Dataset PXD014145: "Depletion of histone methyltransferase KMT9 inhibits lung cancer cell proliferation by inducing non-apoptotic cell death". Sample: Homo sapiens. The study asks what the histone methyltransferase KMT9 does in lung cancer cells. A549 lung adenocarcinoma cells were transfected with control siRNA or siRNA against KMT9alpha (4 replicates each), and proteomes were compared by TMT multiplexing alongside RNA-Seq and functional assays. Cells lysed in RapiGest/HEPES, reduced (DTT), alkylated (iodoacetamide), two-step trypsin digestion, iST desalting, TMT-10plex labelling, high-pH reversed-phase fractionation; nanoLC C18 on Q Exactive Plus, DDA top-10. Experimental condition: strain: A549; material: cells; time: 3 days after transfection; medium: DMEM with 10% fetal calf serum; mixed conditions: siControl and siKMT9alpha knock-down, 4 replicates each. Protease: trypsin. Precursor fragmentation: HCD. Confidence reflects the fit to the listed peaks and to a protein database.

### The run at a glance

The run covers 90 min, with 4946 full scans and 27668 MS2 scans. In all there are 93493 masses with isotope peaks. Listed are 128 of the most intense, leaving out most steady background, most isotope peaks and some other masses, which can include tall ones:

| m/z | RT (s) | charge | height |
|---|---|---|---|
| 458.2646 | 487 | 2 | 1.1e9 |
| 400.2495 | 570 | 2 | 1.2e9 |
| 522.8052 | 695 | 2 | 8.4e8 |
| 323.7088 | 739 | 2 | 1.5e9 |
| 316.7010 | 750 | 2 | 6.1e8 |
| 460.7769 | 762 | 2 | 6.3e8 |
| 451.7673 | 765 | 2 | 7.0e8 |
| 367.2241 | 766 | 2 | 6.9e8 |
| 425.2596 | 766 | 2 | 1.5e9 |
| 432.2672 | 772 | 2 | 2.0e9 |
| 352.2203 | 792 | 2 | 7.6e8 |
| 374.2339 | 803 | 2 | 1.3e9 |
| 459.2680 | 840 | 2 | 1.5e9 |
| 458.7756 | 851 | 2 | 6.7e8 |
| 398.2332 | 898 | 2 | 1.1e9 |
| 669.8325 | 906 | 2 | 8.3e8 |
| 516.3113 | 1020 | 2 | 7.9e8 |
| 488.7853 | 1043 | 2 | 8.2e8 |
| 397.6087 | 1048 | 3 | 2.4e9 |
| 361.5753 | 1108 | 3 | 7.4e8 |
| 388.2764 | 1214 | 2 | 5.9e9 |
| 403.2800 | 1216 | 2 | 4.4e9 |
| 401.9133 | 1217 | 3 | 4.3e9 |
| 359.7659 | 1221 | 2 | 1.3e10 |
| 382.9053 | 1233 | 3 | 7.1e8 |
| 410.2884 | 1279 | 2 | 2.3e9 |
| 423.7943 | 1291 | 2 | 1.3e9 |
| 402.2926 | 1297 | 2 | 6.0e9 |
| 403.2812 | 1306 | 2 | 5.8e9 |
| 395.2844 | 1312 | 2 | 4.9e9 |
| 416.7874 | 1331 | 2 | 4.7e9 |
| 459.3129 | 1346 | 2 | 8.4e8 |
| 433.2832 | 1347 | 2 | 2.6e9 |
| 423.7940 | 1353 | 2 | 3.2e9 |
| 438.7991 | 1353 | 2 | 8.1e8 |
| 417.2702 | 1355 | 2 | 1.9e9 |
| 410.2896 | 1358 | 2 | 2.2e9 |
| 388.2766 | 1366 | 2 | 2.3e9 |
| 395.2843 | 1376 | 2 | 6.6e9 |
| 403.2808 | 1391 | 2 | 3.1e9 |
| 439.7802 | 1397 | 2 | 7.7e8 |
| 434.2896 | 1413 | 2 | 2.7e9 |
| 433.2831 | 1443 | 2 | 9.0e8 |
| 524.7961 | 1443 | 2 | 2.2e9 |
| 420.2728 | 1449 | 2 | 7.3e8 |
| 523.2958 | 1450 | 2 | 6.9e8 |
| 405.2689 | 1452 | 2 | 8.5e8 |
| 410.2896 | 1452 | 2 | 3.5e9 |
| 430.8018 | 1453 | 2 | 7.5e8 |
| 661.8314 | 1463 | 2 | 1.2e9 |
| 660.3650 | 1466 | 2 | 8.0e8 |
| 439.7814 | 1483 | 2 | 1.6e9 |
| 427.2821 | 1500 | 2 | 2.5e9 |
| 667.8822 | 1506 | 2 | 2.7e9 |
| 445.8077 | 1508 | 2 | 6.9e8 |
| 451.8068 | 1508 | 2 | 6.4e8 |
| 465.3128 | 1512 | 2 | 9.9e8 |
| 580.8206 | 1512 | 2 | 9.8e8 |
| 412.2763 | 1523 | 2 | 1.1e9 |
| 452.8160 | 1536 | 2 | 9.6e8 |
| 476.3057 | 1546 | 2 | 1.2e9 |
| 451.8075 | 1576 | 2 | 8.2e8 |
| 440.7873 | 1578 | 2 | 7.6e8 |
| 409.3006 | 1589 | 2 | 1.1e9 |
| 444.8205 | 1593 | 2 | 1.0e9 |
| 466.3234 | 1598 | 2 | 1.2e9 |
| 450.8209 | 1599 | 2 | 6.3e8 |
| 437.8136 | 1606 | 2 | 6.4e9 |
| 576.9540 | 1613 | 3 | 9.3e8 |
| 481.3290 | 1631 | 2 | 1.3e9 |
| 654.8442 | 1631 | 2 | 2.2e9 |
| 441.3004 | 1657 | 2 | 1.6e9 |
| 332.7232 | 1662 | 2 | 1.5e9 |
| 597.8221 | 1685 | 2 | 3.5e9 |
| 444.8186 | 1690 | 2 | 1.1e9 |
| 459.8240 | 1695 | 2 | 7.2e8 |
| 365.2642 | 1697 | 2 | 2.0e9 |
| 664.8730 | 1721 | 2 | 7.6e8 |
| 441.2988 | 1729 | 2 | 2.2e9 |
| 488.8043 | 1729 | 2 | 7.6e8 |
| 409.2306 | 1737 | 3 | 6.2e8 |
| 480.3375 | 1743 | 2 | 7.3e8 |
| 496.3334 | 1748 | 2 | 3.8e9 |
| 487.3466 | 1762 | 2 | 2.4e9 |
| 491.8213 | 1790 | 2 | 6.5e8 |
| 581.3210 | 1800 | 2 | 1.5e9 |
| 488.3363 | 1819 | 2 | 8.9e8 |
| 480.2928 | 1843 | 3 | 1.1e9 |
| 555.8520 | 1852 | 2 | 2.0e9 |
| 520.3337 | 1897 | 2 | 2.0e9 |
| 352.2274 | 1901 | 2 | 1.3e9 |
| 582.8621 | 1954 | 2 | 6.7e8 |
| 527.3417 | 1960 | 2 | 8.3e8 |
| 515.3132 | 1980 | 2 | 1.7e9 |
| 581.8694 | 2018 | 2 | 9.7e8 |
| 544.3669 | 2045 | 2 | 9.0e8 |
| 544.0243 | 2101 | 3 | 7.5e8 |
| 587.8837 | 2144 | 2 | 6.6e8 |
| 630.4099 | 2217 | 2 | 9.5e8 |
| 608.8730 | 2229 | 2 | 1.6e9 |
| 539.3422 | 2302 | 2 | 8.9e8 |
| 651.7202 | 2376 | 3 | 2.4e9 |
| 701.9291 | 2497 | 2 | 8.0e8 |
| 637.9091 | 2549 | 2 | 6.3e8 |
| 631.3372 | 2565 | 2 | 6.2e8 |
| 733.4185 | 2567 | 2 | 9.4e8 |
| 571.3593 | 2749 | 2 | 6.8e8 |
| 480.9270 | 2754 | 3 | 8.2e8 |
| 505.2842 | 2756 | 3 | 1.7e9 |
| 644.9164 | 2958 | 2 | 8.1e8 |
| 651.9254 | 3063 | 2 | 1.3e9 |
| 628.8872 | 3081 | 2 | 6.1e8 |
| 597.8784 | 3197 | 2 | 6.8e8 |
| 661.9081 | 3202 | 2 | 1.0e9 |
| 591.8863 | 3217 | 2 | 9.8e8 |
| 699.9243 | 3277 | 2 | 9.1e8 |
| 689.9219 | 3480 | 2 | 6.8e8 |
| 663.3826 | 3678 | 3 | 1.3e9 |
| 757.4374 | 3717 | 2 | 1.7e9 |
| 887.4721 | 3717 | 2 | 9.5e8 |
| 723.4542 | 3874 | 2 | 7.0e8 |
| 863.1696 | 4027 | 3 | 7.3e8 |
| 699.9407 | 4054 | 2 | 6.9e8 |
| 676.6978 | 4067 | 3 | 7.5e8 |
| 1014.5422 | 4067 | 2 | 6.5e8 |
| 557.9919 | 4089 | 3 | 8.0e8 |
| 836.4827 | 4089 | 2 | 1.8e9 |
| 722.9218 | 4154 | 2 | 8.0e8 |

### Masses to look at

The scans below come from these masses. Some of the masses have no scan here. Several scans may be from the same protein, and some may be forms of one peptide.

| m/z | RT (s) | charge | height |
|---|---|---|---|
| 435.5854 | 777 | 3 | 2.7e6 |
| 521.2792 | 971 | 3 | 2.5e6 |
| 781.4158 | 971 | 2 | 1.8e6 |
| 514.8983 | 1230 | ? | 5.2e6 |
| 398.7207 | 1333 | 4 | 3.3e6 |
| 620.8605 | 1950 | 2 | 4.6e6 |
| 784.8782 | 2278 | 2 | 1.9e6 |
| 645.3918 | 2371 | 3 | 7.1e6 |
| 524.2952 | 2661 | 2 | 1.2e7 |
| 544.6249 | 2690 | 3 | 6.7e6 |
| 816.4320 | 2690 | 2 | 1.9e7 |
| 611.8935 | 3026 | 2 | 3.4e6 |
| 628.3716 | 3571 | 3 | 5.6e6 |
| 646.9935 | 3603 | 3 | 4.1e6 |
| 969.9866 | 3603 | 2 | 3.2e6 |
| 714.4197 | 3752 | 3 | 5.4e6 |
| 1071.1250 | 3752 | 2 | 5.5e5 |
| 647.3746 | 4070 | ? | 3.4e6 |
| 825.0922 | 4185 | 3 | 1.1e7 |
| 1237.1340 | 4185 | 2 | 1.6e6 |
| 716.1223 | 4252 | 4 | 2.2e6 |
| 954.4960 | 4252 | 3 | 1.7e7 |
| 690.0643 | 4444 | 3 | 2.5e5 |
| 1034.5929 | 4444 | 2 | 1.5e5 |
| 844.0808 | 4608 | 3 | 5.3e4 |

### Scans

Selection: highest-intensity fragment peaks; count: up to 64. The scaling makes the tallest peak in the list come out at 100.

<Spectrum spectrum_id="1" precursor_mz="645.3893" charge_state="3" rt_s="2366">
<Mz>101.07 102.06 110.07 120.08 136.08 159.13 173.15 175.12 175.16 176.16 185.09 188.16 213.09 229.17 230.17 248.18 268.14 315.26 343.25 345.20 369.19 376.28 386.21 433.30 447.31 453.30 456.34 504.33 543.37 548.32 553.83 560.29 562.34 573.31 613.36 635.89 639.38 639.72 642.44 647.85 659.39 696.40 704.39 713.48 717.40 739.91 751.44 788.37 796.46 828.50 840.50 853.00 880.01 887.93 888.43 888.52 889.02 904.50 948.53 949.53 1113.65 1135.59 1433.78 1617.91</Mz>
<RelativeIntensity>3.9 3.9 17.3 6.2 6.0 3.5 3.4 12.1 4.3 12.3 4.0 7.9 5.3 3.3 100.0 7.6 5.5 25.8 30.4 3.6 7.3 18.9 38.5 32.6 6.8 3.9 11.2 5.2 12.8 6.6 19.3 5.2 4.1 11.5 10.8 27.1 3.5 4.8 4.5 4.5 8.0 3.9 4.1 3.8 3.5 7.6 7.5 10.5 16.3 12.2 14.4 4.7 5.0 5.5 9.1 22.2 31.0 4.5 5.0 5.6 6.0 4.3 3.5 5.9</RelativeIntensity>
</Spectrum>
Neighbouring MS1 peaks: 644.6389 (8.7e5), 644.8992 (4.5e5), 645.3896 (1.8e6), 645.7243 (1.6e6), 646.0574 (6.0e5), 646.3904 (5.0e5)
Leading candidate: [+229.1629]-ILSVADSNK[+229.1629]DGK[+229.1629]
Confidence: very high, 99%
Other contenders: none close
Source protein: Plastin-1 (PLS1, Q14651)
Fragment ions:
* 376.28 = y1+
* 433.30 = y2+
* 548.32 = y3+
* 453.30 = y4++
* 553.83 = y6++
* 696.40 = y9++
* 739.91 = y10++
* 796.46 = y11++
* 343.25 = b1+
* 456.34 = b2+
* 543.37 = b3+
* 642.44 = b4+
* 713.48 = b5+
* 828.50 = b6+
* 751.44 = b10++
* 315.26 = a1+
* 639.38 = p-H2O+++
* 639.72 = p-NH3+++
* 230.17 = tag ion

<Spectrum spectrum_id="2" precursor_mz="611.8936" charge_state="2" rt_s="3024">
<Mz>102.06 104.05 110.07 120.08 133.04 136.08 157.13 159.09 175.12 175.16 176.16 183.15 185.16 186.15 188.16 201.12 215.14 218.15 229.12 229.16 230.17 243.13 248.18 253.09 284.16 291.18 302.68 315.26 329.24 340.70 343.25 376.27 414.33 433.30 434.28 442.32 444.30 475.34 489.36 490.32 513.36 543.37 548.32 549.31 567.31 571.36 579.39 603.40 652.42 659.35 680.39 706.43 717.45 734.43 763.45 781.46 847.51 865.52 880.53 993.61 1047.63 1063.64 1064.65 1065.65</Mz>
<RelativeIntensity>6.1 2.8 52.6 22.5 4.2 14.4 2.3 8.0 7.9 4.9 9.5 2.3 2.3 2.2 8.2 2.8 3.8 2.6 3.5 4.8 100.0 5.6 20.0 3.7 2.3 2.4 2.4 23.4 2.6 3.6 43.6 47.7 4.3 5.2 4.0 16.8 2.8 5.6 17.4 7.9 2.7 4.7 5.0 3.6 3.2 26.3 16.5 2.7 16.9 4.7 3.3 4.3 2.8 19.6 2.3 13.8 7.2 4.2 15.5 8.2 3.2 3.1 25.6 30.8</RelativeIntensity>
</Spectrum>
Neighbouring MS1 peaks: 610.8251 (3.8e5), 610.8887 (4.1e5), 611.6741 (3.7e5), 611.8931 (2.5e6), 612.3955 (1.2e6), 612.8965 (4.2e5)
Leading candidate: unknown

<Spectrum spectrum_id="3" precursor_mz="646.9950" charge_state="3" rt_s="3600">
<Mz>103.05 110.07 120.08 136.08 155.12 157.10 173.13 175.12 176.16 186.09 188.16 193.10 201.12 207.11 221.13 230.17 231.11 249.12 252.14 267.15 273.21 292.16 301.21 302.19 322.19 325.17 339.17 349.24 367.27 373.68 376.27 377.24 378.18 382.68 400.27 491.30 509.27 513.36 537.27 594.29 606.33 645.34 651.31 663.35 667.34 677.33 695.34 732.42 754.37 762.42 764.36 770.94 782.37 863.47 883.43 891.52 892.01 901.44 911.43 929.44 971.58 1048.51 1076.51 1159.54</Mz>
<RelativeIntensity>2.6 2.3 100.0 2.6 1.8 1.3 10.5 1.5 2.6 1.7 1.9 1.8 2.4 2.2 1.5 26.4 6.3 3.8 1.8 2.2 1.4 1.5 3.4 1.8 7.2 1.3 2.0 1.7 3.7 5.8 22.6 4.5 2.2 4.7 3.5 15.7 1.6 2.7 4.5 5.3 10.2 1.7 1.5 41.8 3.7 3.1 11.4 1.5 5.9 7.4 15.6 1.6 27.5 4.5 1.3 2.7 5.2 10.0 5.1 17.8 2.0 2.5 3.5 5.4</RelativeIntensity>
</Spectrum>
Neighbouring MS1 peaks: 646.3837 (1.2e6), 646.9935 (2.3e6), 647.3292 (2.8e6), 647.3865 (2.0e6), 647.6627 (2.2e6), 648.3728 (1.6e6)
Leading candidate: [+229.1629]-FC[+57.0215]GTSFFTVGDDK[+229.1629]
Confidence: very high, 99%
Other contenders: none close
Source protein: DDB1- and CUL4-associated factor 13 (DCAF13, Q9NV06)
Fragment ions:
* 376.27 = y1+
* 491.30 = y2+
* 606.33 = y3+
* 663.35 = y4+
* 762.42 = y5+
* 863.47 = y6+
* 377.24 = b1+
* 537.27 = b2+
* 594.29 = b3+
* 695.34 = b4+
* 782.37 = b5+
* 929.44 = b6+
* 1076.51 = b7+
* 645.34 = y4-H2O+
* 677.33 = b4-H2O+
* 764.36 = b5-H2O+
* 911.43 = b6-H2O+
* 1159.54 = b8-H2O+
* 349.24 = a1+
* 509.27 = a2+
* 667.34 = a4+
* 754.37 = a5+
* 901.44 = a6+
* 1048.51 = a7+
* 157.10 = internal VG
* 173.13 = internal TV-CO
* 201.12 = internal TV
* 221.13 = internal FT-CO
* 231.11 = internal FT-H2O
* 249.12 = internal FT
* 120.08 = immonium F
* 230.17 = tag ion

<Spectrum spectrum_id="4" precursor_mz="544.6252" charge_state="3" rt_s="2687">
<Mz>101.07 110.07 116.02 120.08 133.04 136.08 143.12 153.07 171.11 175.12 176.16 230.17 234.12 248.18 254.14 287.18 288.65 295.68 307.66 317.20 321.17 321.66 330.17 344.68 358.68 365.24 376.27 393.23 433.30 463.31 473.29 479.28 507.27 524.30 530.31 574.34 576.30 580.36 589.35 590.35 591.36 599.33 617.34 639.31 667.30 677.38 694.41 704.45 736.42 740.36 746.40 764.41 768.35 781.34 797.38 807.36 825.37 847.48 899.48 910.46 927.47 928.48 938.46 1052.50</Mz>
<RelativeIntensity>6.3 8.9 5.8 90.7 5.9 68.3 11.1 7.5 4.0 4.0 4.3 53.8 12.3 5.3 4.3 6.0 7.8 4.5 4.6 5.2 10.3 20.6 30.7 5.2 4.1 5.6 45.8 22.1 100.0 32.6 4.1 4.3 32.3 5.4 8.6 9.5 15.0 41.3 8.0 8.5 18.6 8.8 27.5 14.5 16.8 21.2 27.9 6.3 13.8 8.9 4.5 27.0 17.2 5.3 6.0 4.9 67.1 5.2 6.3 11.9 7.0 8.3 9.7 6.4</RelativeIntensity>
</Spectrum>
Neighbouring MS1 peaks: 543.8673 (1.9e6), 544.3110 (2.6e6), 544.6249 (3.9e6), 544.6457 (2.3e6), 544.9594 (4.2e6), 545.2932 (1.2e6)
Leading candidate: [+229.1629]-YNC[+57.0215]TGLNFGK[+229.1629]
Confidence: very high, 99%
Other contenders: none close
Source protein: Thioredoxin-related transmembrane protein 2 (TMX2, Q9Y320)
Fragment ions:
* 376.27 = y1+
* 433.30 = y2+
* 580.36 = y3+
* 694.41 = y4+
* 393.23 = b1+
* 507.27 = b2+
* 667.30 = b3+
* 768.35 = b4+
* 825.37 = b5+
* 938.46 = b6+
* 1052.50 = b7+
* 677.38 = y4-NH3+
* 847.48 = y6-NH3+
* 807.36 = b5-H2O+
* 365.24 = a1+
* 479.28 = a2+
* 639.31 = a3+
* 740.36 = a4+
* 797.38 = a5+
* 910.46 = a6+
* 143.12 = internal GL-CO
* 171.11 = internal GL
* 120.08 = immonium F
* 133.04 = immonium C(cam)
* 136.08 = immonium Y
* 230.17 = tag ion
Looks chimeric with: [+229.1629]-SVGGSFYLQSK[+229.1629] (3+, m/z 544.31): y2+ 463.31, b3+ 473.29, b4+ 530.31, y3+ 591.36, b5+ 617.34, y4+ 704.45, b6+ 764.41, b7+ 927.47

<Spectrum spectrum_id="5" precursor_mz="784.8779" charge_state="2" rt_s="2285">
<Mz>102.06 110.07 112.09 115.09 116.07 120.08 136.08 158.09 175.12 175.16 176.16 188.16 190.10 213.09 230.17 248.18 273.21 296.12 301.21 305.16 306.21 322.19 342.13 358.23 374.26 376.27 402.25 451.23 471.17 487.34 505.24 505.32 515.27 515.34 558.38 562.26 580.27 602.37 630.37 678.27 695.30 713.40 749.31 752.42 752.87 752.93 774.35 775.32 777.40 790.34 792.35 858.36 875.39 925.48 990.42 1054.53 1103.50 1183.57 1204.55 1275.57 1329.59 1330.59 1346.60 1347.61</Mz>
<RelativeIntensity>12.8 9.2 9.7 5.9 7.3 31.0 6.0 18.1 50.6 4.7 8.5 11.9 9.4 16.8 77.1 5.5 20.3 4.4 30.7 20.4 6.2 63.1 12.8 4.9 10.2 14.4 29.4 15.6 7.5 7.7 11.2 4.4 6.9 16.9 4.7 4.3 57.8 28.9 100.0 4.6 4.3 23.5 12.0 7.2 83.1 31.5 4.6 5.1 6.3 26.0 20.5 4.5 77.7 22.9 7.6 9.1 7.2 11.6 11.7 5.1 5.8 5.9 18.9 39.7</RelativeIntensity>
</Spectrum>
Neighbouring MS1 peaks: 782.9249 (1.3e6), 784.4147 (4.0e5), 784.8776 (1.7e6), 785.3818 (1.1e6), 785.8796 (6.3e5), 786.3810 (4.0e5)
Leading candidate: [+229.1629]-ATLDM[+15.9949]PDEEFR
Confidence: very high, 99%
Other contenders: none close
Source protein: UPF0488 protein C8orf33 (C8orf33, Q9H7E9)
Fragment ions:
* 175.12 = y1+
* 322.19 = y2+
* 451.23 = y3+
* 580.27 = y4+
* 695.30 = y5+
* 792.35 = y6+
* 301.21 = b1+
* 402.25 = b2+
* 515.34 = b3+
* 630.37 = b4+
* 777.40 = b5+
* 158.09 = y1-NH3+
* 305.16 = y2-NH3+
* 562.26 = y4-H2O+
* 678.27 = y5-NH3+
* 775.32 = y6-NH3+
* 875.39 = y7-CH4SO+
* 990.42 = y8-CH4SO+
* 1103.50 = y9-CH4SO+
* 1204.55 = y10-CH4SO+
* 713.40 = b5-CH4SO+
* 925.48 = b7-CH4SO+
* 1054.53 = b8-CH4SO+
* 1183.57 = b9-CH4SO+
* 273.21 = a1+
* 374.26 = a2+
* 487.34 = a3+
* 602.37 = a4+
* 752.87 = p-CH4SO++
* 213.09 = internal PD
* 342.13 = internal PDE
* 471.17 = internal PDEE
* 102.06 = immonium E
* 112.09 = immonium R-NH3
* 120.08 = immonium F
* 230.17 = tag ion

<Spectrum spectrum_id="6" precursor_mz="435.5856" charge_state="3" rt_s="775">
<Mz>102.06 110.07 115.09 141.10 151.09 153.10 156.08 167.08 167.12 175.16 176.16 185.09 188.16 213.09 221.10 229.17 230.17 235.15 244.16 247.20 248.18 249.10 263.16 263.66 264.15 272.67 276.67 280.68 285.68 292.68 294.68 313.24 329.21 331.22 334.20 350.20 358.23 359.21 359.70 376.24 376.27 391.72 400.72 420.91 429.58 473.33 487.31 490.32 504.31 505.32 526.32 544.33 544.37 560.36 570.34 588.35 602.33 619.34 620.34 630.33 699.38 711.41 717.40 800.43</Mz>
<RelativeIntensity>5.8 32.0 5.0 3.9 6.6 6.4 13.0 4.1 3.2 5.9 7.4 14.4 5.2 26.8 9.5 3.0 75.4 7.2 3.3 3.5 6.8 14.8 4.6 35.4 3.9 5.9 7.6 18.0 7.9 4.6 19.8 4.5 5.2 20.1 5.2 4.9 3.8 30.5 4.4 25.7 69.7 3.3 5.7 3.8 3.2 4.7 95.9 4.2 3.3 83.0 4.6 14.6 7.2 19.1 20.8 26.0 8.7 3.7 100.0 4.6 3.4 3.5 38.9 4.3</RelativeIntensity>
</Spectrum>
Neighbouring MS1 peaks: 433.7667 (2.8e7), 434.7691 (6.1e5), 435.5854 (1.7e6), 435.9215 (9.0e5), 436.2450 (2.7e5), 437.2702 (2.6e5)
Leading candidate: EK[+229.1629]TPDEK[+229.1629]
Confidence: high, 95%
Other contenders: none close
Source protein: Large ribosomal subunit protein uL1m (MRPL1, Q9BYD6)
Fragment ions:
* 376.27 = y1+
* 505.32 = y2+
* 620.34 = y3+
* 717.40 = y4+
* 487.31 = b2+
* 244.16 = b2++
* 588.35 = b3+
* 294.68 = b3++
* 800.43 = b5+
* 400.72 = b5++
* 602.33 = y3-H2O+
* 699.38 = y4-H2O+
* 350.20 = y4-H2O++
* 235.15 = b2-H2O++
* 570.34 = b3-H2O+
* 285.68 = b3-H2O++
* 334.20 = b4-H2O++
* 391.72 = b5-H2O++
* 102.06 = a1+
* 560.36 = a3+
* 429.58 = p-H2O+++
* 185.09 = internal PD-CO
* 213.09 = internal PD
* 230.17 = tag ion

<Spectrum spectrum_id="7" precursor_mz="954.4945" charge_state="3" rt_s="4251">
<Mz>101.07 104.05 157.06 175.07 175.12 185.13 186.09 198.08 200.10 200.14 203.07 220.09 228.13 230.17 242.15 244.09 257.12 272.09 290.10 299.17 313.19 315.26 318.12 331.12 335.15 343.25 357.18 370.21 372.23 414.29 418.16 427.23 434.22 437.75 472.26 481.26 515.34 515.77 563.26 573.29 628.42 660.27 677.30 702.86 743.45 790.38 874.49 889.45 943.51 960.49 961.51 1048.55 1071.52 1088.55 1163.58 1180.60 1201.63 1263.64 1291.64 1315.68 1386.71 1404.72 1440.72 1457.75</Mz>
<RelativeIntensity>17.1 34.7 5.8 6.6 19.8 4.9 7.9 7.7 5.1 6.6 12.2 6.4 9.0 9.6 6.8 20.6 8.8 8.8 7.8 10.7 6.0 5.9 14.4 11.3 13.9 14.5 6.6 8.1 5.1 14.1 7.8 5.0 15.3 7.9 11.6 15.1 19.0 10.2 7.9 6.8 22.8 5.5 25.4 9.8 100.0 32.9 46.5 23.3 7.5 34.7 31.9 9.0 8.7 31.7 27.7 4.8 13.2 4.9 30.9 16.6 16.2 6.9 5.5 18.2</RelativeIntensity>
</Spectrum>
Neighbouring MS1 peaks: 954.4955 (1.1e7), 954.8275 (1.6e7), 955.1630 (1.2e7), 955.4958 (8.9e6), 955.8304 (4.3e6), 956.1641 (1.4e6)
Leading candidate: [+229.1629]-IATLDMSSDQIAANLQAVINEVC[+57.0215]R
Confidence: very high, 99%
Other contenders: none close
Source protein: Large ribosomal subunit protein uL1m (MRPL1, Q9BYD6)
Fragment ions:
* 175.12 = y1+
* 335.15 = y2+
* 434.22 = y3+
* 563.26 = y4+
* 677.30 = y5+
* 790.38 = y6+
* 889.45 = y7+
* 960.49 = y8+
* 1088.55 = y9+
* 1201.63 = y10+
* 1315.68 = y11+
* 1386.71 = y12+
* 1457.75 = y13+
* 343.25 = b1+
* 414.29 = b2+
* 515.34 = b3+
* 628.42 = b4+
* 743.45 = b5+
* 874.49 = b6+
* 961.51 = b7+
* 1048.55 = b8+
* 1163.58 = b9+
* 1291.64 = b10+
* 1404.72 = b11+
* 318.12 = y2-NH3+
* 660.27 = y5-NH3+
* 1071.52 = y9-NH3+
* 1440.72 = y13-NH3+
* 943.51 = b7-H2O+
* 315.26 = a1+
* 1263.64 = a10+
* 157.06 = internal SS-H2O
* 175.07 = internal SS
* 185.13 = internal IA
* 186.09 = internal AN
* 200.10 = internal QA
* 200.14 = internal NL-CO
* 203.07 = internal SD
* 228.13 = internal NL
* 242.15 = internal QI
* 244.09 = internal DQ
* 257.12 = internal AAN
* 272.09 = internal SSD-H2O
* 290.10 = internal SSD
* 299.17 = internal ANL
* 313.19 = internal QIA
* 331.12 = internal SDQ
* 357.18 = internal DQI
* 370.21 = internal IAAN
* 418.16 = internal SSDQ
* 427.23 = internal ANLQ
* 101.07 = immonium Q
* 104.05 = immonium M
* 230.17 = tag ion

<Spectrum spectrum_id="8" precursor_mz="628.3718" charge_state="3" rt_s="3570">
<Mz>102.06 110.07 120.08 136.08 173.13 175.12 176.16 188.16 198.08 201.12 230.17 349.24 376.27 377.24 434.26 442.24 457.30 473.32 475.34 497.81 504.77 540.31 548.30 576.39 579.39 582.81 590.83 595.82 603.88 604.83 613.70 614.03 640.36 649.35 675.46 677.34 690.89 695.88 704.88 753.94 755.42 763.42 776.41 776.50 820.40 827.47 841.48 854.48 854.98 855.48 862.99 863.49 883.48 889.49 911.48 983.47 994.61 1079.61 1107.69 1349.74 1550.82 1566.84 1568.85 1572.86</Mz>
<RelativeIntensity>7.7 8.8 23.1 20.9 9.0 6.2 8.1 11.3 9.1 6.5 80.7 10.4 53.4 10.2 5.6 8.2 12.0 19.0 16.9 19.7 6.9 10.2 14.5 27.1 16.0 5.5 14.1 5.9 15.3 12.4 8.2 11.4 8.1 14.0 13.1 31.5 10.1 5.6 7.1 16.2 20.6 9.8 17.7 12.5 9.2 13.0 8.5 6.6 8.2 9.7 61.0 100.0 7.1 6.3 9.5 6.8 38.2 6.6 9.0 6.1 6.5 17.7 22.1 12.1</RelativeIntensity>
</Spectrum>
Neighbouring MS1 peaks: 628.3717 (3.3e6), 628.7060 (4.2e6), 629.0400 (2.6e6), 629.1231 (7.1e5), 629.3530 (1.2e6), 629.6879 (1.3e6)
Leading candidate: unidentified

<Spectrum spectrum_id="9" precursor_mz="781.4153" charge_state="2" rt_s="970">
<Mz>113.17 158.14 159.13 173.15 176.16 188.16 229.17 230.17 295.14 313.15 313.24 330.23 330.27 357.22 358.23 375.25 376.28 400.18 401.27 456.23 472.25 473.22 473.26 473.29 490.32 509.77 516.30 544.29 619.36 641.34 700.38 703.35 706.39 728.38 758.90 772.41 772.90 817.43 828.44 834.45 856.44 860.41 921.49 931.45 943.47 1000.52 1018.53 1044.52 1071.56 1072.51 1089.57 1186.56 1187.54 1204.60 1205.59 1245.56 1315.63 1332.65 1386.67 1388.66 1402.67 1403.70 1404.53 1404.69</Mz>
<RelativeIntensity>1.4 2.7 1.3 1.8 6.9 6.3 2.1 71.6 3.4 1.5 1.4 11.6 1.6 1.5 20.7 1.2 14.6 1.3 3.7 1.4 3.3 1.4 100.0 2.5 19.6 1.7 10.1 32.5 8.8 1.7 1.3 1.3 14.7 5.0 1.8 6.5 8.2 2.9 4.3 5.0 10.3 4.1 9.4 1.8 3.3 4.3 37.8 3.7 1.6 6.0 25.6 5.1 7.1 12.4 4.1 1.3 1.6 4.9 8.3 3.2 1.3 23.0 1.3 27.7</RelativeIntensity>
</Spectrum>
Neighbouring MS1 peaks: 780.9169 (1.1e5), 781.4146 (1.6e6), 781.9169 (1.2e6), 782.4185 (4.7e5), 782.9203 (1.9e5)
Leading candidate: [+229.1629]-QDAPSQSENK[+229.1629]
Confidence: very high, 99%
Other contenders: none close
Source protein: Condensin complex subunit 2 (NCAPH, Q15003)
Fragment ions:
* 376.28 = y1+
* 490.32 = y2+
* 619.36 = y3+
* 706.39 = y4+
* 834.45 = y5+
* 921.49 = y6+
* 1018.53 = y7+
* 509.77 = y7++
* 1089.57 = y8+
* 1204.60 = y9+
* 358.23 = b1+
* 473.26 = b2+
* 544.29 = b3+
* 641.34 = b4+
* 728.38 = b5+
* 856.44 = b6+
* 943.47 = b7+
* 1072.51 = b8+
* 1186.56 = b9+
* 473.29 = y2-NH3+
* 817.43 = y5-NH3+
* 1000.52 = y7-H2O+
* 1071.56 = y8-H2O+
* 456.23 = b2-NH3+
* 330.23 = a1+
* 516.30 = a3+
* 700.38 = a5+
* 828.44 = a6+
* 1044.52 = a8+
* 772.41 = p-H2O++
* 772.90 = p-NH3++
* 295.14 = internal PSQ-H2O
* 313.15 = internal PSQ
* 400.18 = internal PSQS
* 230.17 = tag ion

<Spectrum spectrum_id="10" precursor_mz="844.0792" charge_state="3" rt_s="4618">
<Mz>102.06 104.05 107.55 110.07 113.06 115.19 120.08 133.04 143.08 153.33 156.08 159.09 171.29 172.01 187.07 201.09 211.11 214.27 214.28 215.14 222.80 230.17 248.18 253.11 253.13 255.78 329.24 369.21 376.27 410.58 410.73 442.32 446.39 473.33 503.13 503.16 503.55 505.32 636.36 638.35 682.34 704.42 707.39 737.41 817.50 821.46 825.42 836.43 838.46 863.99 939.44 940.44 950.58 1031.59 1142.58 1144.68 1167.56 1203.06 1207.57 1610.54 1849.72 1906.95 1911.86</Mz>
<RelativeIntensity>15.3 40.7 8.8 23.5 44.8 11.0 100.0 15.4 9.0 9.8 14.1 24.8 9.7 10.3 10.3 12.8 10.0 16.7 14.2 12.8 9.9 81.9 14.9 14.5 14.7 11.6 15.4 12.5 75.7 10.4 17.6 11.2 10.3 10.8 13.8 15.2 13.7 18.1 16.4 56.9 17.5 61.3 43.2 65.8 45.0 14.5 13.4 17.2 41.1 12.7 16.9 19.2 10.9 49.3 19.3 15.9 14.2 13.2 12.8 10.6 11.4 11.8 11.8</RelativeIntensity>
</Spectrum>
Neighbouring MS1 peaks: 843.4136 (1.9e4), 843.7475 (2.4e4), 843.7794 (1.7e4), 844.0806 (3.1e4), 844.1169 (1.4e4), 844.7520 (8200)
Leading candidate: not identified

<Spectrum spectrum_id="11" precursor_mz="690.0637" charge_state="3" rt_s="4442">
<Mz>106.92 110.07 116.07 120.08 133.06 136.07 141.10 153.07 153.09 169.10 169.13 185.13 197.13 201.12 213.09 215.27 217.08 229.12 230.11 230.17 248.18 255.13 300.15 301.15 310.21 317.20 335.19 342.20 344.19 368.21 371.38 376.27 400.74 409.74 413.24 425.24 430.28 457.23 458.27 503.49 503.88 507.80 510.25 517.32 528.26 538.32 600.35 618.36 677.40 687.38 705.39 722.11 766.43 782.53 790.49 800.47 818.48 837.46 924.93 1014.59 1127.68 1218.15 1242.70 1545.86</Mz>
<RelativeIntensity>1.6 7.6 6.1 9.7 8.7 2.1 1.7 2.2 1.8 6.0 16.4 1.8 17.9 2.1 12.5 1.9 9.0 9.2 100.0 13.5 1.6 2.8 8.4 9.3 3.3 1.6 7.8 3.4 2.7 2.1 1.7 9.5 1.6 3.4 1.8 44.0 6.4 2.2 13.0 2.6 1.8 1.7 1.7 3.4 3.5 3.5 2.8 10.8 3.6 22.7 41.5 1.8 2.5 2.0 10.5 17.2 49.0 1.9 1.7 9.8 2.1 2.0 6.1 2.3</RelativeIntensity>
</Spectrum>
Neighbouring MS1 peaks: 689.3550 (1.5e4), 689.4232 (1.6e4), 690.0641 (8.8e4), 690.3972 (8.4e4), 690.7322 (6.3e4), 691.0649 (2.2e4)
Leading candidate: [+229.1629]-SISTSLPVLDLIDAIAPN
Confidence: very high, 99%
Other contenders: none close
Source protein: Plastin-1 (PLS1, Q14651)
Fragment ions:
* 133.06 = y1+
* 230.11 = y2+
* 301.15 = y3+
* 317.20 = b1+
* 430.28 = b2+
* 517.32 = b3+
* 618.36 = b4+
* 705.39 = b5+
* 818.48 = b6+
* 1014.59 = b8+
* 1127.68 = b9+
* 1242.70 = b10+
* 213.09 = y2-NH3+
* 600.35 = b4-H2O+
* 687.38 = b5-H2O+
* 800.47 = b6-H2O+
* 677.40 = a5+
* 790.49 = a6+
* 141.10 = internal AP-CO
* 169.10 = internal AP
* 169.13 = internal PV-CO
* 185.13 = internal AI
* 197.13 = internal PV
* 201.12 = internal IS
* 229.12 = internal LD
* 300.15 = internal IDA
* 310.21 = internal LPV
* 342.20 = internal LDL
* 413.24 = internal LIDA
* 425.24 = internal PVLD
* 457.23 = internal DLID
* 538.32 = internal PVLDL
* 230.17 = tag ion

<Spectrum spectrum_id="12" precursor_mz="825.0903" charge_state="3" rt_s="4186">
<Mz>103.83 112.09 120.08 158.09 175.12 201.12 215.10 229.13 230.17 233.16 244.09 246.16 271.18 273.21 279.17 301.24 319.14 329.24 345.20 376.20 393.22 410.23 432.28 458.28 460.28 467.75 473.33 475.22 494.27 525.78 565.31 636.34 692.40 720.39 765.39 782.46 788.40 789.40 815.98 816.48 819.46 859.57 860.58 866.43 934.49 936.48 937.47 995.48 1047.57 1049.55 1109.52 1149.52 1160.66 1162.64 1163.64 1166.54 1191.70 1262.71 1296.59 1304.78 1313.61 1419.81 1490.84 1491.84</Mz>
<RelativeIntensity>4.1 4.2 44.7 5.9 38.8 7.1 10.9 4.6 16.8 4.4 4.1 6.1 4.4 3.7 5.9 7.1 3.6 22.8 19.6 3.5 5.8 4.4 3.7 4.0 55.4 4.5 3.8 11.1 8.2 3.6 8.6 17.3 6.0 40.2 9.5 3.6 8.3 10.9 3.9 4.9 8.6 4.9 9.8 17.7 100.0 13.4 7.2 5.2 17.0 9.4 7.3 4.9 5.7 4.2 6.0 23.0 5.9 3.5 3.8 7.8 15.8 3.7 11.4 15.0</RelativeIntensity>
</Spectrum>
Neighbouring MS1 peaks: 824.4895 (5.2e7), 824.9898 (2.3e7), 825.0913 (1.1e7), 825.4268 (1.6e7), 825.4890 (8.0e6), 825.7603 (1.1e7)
Leading candidate: [+229.1629]-VMPYVDILFGNETEAATFAR
Confidence: very high, 99%
Other contenders: none close
Source protein: Adenosine kinase (ADK, P55263)
Fragment ions:
* 175.12 = y1+
* 246.16 = y2+
* 393.22 = y3+
* 494.27 = y4+
* 565.31 = y5+
* 636.34 = y6+
* 765.39 = y7+
* 866.43 = y8+
* 995.48 = y9+
* 1109.52 = y10+
* 1166.54 = y11+
* 1313.61 = y12+
* 329.24 = b1+
* 460.28 = b2+
* 720.39 = b4+
* 819.46 = b5+
* 934.49 = b6+
* 1047.57 = b7+
* 1160.66 = b8+
* 158.09 = y1-NH3+
* 229.13 = y2-NH3+
* 376.20 = y3-NH3+
* 1149.52 = y11-NH3+
* 1296.59 = y12-NH3+
* 301.24 = a1+
* 432.28 = a2+
* 692.40 = a4+
* 215.10 = internal VD
* 244.09 = internal NE
* 319.14 = internal FGN
* 475.22 = internal PYVD
* 112.09 = immonium R-NH3
* 120.08 = immonium F
* 230.17 = tag ion

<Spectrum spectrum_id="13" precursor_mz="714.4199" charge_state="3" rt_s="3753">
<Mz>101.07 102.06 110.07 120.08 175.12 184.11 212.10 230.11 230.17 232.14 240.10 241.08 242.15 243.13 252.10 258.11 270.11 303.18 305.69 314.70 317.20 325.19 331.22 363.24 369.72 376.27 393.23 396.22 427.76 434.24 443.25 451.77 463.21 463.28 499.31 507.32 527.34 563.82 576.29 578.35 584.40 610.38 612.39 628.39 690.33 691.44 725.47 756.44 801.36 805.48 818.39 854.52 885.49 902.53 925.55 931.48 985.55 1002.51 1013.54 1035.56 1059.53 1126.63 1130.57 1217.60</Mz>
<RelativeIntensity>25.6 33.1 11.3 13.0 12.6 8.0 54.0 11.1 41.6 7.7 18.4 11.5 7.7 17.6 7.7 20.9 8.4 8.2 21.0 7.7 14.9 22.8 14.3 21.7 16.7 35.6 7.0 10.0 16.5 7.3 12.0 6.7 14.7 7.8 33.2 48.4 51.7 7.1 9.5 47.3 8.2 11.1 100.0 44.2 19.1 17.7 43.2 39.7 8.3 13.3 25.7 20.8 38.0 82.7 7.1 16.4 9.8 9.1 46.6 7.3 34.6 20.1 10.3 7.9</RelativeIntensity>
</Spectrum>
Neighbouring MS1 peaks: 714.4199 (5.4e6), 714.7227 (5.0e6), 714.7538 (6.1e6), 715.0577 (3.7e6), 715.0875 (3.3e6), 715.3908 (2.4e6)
Leading candidate: [+229.1629]-SPLTQEQLIPNLAMK[+229.1629]
Confidence: very high, 99%
Other contenders: none close
Source protein: E3 ubiquitin-protein ligase CHIP (STUB1, Q9UNE7)
Fragment ions:
* 376.27 = y1+
* 507.32 = y2+
* 578.35 = y3+
* 691.44 = y4+
* 805.48 = y5+
* 902.53 = y6+
* 451.77 = y6++
* 317.20 = b1+
* 527.34 = b3+
* 628.39 = b4+
* 756.44 = b5+
* 885.49 = b6+
* 1013.54 = b7+
* 1126.63 = b8+
* 610.38 = b4-H2O+
* 985.55 = a7+
* 325.19 = internal IPN
* 396.22 = internal PNLA
* 101.07 = immonium Q
* 102.06 = immonium E
* 230.17 = tag ion
Looks chimeric with: [+229.1629]-TPAILEASAGAIQNLC[+57.0215]AGR (3+, m/z 714.72): y1+ 175.12, y2+ 232.14, y3+ 303.18, y4+ 463.21, b3+ 499.31, y5+ 576.29, b4+ 612.39, y6+ 690.33, b5+ 725.47, y7+ 818.39, b6+ 854.52, b7+ 925.55, y8+ 931.48, y9+ 1002.51, y10+ 1059.53, y11+ 1130.57, y12+ 1217.60

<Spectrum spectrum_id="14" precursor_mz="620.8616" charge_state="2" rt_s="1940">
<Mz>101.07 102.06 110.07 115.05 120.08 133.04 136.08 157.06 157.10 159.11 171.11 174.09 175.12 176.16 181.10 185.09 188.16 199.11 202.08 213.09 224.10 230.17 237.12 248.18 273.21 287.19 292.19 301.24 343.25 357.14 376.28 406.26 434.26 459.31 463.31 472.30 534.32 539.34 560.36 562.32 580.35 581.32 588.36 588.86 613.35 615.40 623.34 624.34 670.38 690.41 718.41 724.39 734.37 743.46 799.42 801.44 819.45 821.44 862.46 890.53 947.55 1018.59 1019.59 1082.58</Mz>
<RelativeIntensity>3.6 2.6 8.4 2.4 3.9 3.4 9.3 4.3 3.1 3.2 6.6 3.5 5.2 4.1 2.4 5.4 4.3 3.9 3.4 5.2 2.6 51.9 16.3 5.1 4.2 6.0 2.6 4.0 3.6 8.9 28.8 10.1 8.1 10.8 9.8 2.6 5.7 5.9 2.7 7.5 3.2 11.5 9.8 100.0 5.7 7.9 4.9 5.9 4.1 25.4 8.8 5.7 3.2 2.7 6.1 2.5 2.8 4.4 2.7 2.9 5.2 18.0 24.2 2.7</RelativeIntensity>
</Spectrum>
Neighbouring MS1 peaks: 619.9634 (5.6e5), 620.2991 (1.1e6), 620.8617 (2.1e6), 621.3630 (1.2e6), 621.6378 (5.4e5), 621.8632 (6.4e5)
Leading candidate: [+229.1629]-GFQGVM[+15.9949]K[+229.1629]
Confidence: moderate, 65%
Other contenders: something unlisted - very low, 35%
Source protein: Large ribosomal subunit protein uL3m (MRPL3, P09001), if the peptide is right
Fragment ions:
* 376.28 = y1+
* 287.19 = b1+
* 434.26 = b2+
* 562.32 = b3+
* 718.41 = b5+
* 459.31 = y2-CH4SO+
* 615.40 = y4-CH4SO+
* 743.46 = y5-CH4SO+
* 890.53 = y6-CH4SO+
* 801.44 = b6-CH4SO+
* 406.26 = a2+
* 534.32 = a3+
* 690.41 = a5+
* 588.86 = p-CH4SO++
* 101.07 = immonium Q
* 120.08 = immonium F
* 230.17 = tag ion

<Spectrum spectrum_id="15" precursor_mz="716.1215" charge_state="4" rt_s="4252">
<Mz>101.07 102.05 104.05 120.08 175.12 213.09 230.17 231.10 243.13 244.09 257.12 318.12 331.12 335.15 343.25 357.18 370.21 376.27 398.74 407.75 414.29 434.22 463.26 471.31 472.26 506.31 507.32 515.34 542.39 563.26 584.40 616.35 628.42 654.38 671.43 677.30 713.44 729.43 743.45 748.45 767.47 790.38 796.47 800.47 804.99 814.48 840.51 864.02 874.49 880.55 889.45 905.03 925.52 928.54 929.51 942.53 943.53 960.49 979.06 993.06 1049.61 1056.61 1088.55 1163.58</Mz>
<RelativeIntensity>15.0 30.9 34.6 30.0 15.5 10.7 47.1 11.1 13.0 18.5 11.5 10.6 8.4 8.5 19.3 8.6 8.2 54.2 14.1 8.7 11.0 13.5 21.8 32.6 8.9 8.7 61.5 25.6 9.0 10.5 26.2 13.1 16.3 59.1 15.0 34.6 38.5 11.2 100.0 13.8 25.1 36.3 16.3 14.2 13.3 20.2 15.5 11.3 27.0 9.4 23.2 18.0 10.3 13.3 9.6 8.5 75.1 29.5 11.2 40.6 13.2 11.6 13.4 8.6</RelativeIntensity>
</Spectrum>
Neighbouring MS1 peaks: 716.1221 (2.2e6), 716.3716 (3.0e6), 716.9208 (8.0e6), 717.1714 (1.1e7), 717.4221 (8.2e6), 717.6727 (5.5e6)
Same neutral mass as scan 7, at another charge and at about the same time. The peaks in common include that scan's y2+, y3+, y4+, y5+, y6+, y7+, y8+ and y9+.
Leading candidate: [+229.1629]-IATLDMSSDQIAANLQAVINEVC[+57.0215]R
Confidence: very high, 99%
Other contenders: none close
Source protein: Large ribosomal subunit protein uL1m (MRPL1, Q9BYD6)
Fragment ions:
* 175.12 = y1+
* 335.15 = y2+
* 434.22 = y3+
* 563.26 = y4+
* 677.30 = y5+
* 790.38 = y6+
* 889.45 = y7+
* 960.49 = y8+
* 1088.55 = y9+
* 343.25 = b1+
* 414.29 = b2+
* 515.34 = b3+
* 628.42 = b4+
* 743.45 = b5+
* 874.49 = b6+
* 1163.58 = b9+
* 318.12 = y2-NH3+
* 257.12 = internal AAN
* 331.12 = internal SDQ
* 357.18 = internal DQI
* 370.21 = internal IAAN
* 101.07 = immonium Q
* 102.05 = immonium E
* 104.05 = immonium M
* 230.17 = tag ion

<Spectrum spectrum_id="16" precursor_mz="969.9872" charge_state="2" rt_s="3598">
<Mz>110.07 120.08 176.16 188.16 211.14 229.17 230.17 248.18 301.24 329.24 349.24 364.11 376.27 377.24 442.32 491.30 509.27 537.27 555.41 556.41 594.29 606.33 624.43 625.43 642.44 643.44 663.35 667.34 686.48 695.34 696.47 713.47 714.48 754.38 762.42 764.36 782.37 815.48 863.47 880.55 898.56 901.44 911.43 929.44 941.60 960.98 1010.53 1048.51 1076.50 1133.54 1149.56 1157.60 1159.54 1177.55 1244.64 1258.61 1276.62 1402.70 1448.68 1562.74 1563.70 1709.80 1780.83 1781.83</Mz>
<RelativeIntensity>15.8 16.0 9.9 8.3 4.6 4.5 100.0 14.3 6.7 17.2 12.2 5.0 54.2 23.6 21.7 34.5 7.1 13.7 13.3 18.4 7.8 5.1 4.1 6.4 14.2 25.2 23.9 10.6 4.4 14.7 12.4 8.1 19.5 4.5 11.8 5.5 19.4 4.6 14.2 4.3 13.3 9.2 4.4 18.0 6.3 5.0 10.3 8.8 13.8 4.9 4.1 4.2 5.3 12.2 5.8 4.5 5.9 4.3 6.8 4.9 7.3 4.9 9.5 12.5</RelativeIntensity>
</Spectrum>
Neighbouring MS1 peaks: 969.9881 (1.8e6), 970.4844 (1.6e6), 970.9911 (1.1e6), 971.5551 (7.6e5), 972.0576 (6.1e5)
The same neutral mass as scan 3, at another charge and at about the same time. The peaks in common include that scan's b6+, b7+, y1+, y2+, y3+, y4+, y5+ and y6+.
Leading candidate: [+229.1629]-FC[+57.0215]GTSFFTVGDDK[+229.1629]
Confidence: very high, 99%
Other contenders: none close
Source protein: DDB1- and CUL4-associated factor 13 (DCAF13, Q9NV06)
Fragment ions:
* 376.27 = y1+
* 491.30 = y2+
* 606.33 = y3+
* 663.35 = y4+
* 762.42 = y5+
* 863.47 = y6+
* 1010.53 = y7+
* 1157.60 = y8+
* 1244.64 = y9+
* 1402.70 = y11+
* 1562.74 = y12+
* 377.24 = b1+
* 537.27 = b2+
* 594.29 = b3+
* 695.34 = b4+
* 782.37 = b5+
* 929.44 = b6+
* 1076.50 = b7+
* 1177.55 = b8+
* 1276.62 = b9+
* 1448.68 = b11+
* 1563.70 = b12+
* 764.36 = b5-H2O+
* 911.43 = b6-H2O+
* 1159.54 = b8-H2O+
* 1258.61 = b9-H2O+
* 349.24 = a1+
* 509.27 = a2+
* 667.34 = a4+
* 754.38 = a5+
* 901.44 = a6+
* 1048.51 = a7+
* 1149.56 = a8+
* 960.98 = p-H2O++
* 120.08 = immonium F
* 230.17 = tag ion

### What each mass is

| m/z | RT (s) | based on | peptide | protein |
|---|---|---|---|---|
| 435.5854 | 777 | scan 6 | EK[+229.1629]TPDEK[+229.1629] | MRPL1 |
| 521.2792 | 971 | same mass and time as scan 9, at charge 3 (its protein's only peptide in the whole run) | [+229.1629]-QDAPSQSENK[+229.1629] | NCAPH (rests on one peptide) |
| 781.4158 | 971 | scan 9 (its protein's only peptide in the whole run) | [+229.1629]-QDAPSQSENK[+229.1629] | NCAPH (rests on one peptide) |
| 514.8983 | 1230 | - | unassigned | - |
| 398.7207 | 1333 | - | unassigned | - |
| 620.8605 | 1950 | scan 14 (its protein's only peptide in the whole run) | [+229.1629]-GFQGVM[+15.9949]K[+229.1629] (uncertain) | MRPL3, if the peptide is right (rests on one peptide) |
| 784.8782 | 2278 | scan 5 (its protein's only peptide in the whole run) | [+229.1629]-ATLDM[+15.9949]PDEEFR | C8orf33 (rests on one peptide) |
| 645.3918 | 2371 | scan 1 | [+229.1629]-ILSVADSNK[+229.1629]DGK[+229.1629] | PLS1 |
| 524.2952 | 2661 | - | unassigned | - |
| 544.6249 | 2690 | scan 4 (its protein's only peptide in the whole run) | [+229.1629]-YNC[+57.0215]TGLNFGK[+229.1629] | TMX2 (rests on one peptide) |
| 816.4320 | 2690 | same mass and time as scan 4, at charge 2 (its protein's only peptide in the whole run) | [+229.1629]-YNC[+57.0215]TGLNFGK[+229.1629] | TMX2 (rests on one peptide) |
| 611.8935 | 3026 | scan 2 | unassigned | - |
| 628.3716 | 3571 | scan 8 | unassigned | - |
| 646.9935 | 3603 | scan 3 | [+229.1629]-FC[+57.0215]GTSFFTVGDDK[+229.1629] | DCAF13 |
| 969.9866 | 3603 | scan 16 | [+229.1629]-FC[+57.0215]GTSFFTVGDDK[+229.1629] | DCAF13 |
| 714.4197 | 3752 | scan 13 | [+229.1629]-SPLTQEQLIPNLAMK[+229.1629] | STUB1 |
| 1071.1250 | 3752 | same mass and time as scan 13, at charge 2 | [+229.1629]-SPLTQEQLIPNLAMK[+229.1629] | STUB1 |
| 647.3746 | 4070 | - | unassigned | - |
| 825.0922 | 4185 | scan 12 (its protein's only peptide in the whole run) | [+229.1629]-VMPYVDILFGNETEAATFAR | ADK (rests on one peptide) |
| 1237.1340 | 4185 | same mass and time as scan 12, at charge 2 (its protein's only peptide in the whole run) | [+229.1629]-VMPYVDILFGNETEAATFAR | ADK (rests on one peptide) |
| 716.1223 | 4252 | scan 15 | [+229.1629]-IATLDMSSDQIAANLQAVINEVC[+57.0215]R | MRPL1 |
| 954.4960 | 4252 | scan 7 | [+229.1629]-IATLDMSSDQIAANLQAVINEVC[+57.0215]R | MRPL1 |
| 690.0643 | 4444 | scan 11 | [+229.1629]-SISTSLPVLDLIDAIAPN | PLS1 |
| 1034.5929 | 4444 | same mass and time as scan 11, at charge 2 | [+229.1629]-SISTSLPVLDLIDAIAPN | PLS1 |
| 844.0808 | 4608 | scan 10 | unassigned | - |

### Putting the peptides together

- Scans 1 and 11: 2 peptides of Plastin-1 (PLS1, Q14651). These scans cover residues 59-70 and 546-563 of its 629 residues.
- Scans 6, 7 and 15: 2 peptides of Large ribosomal subunit protein uL1m (MRPL1, Q9BYD6). These scans cover residues 59-65 and 257-280 of its 325 residues.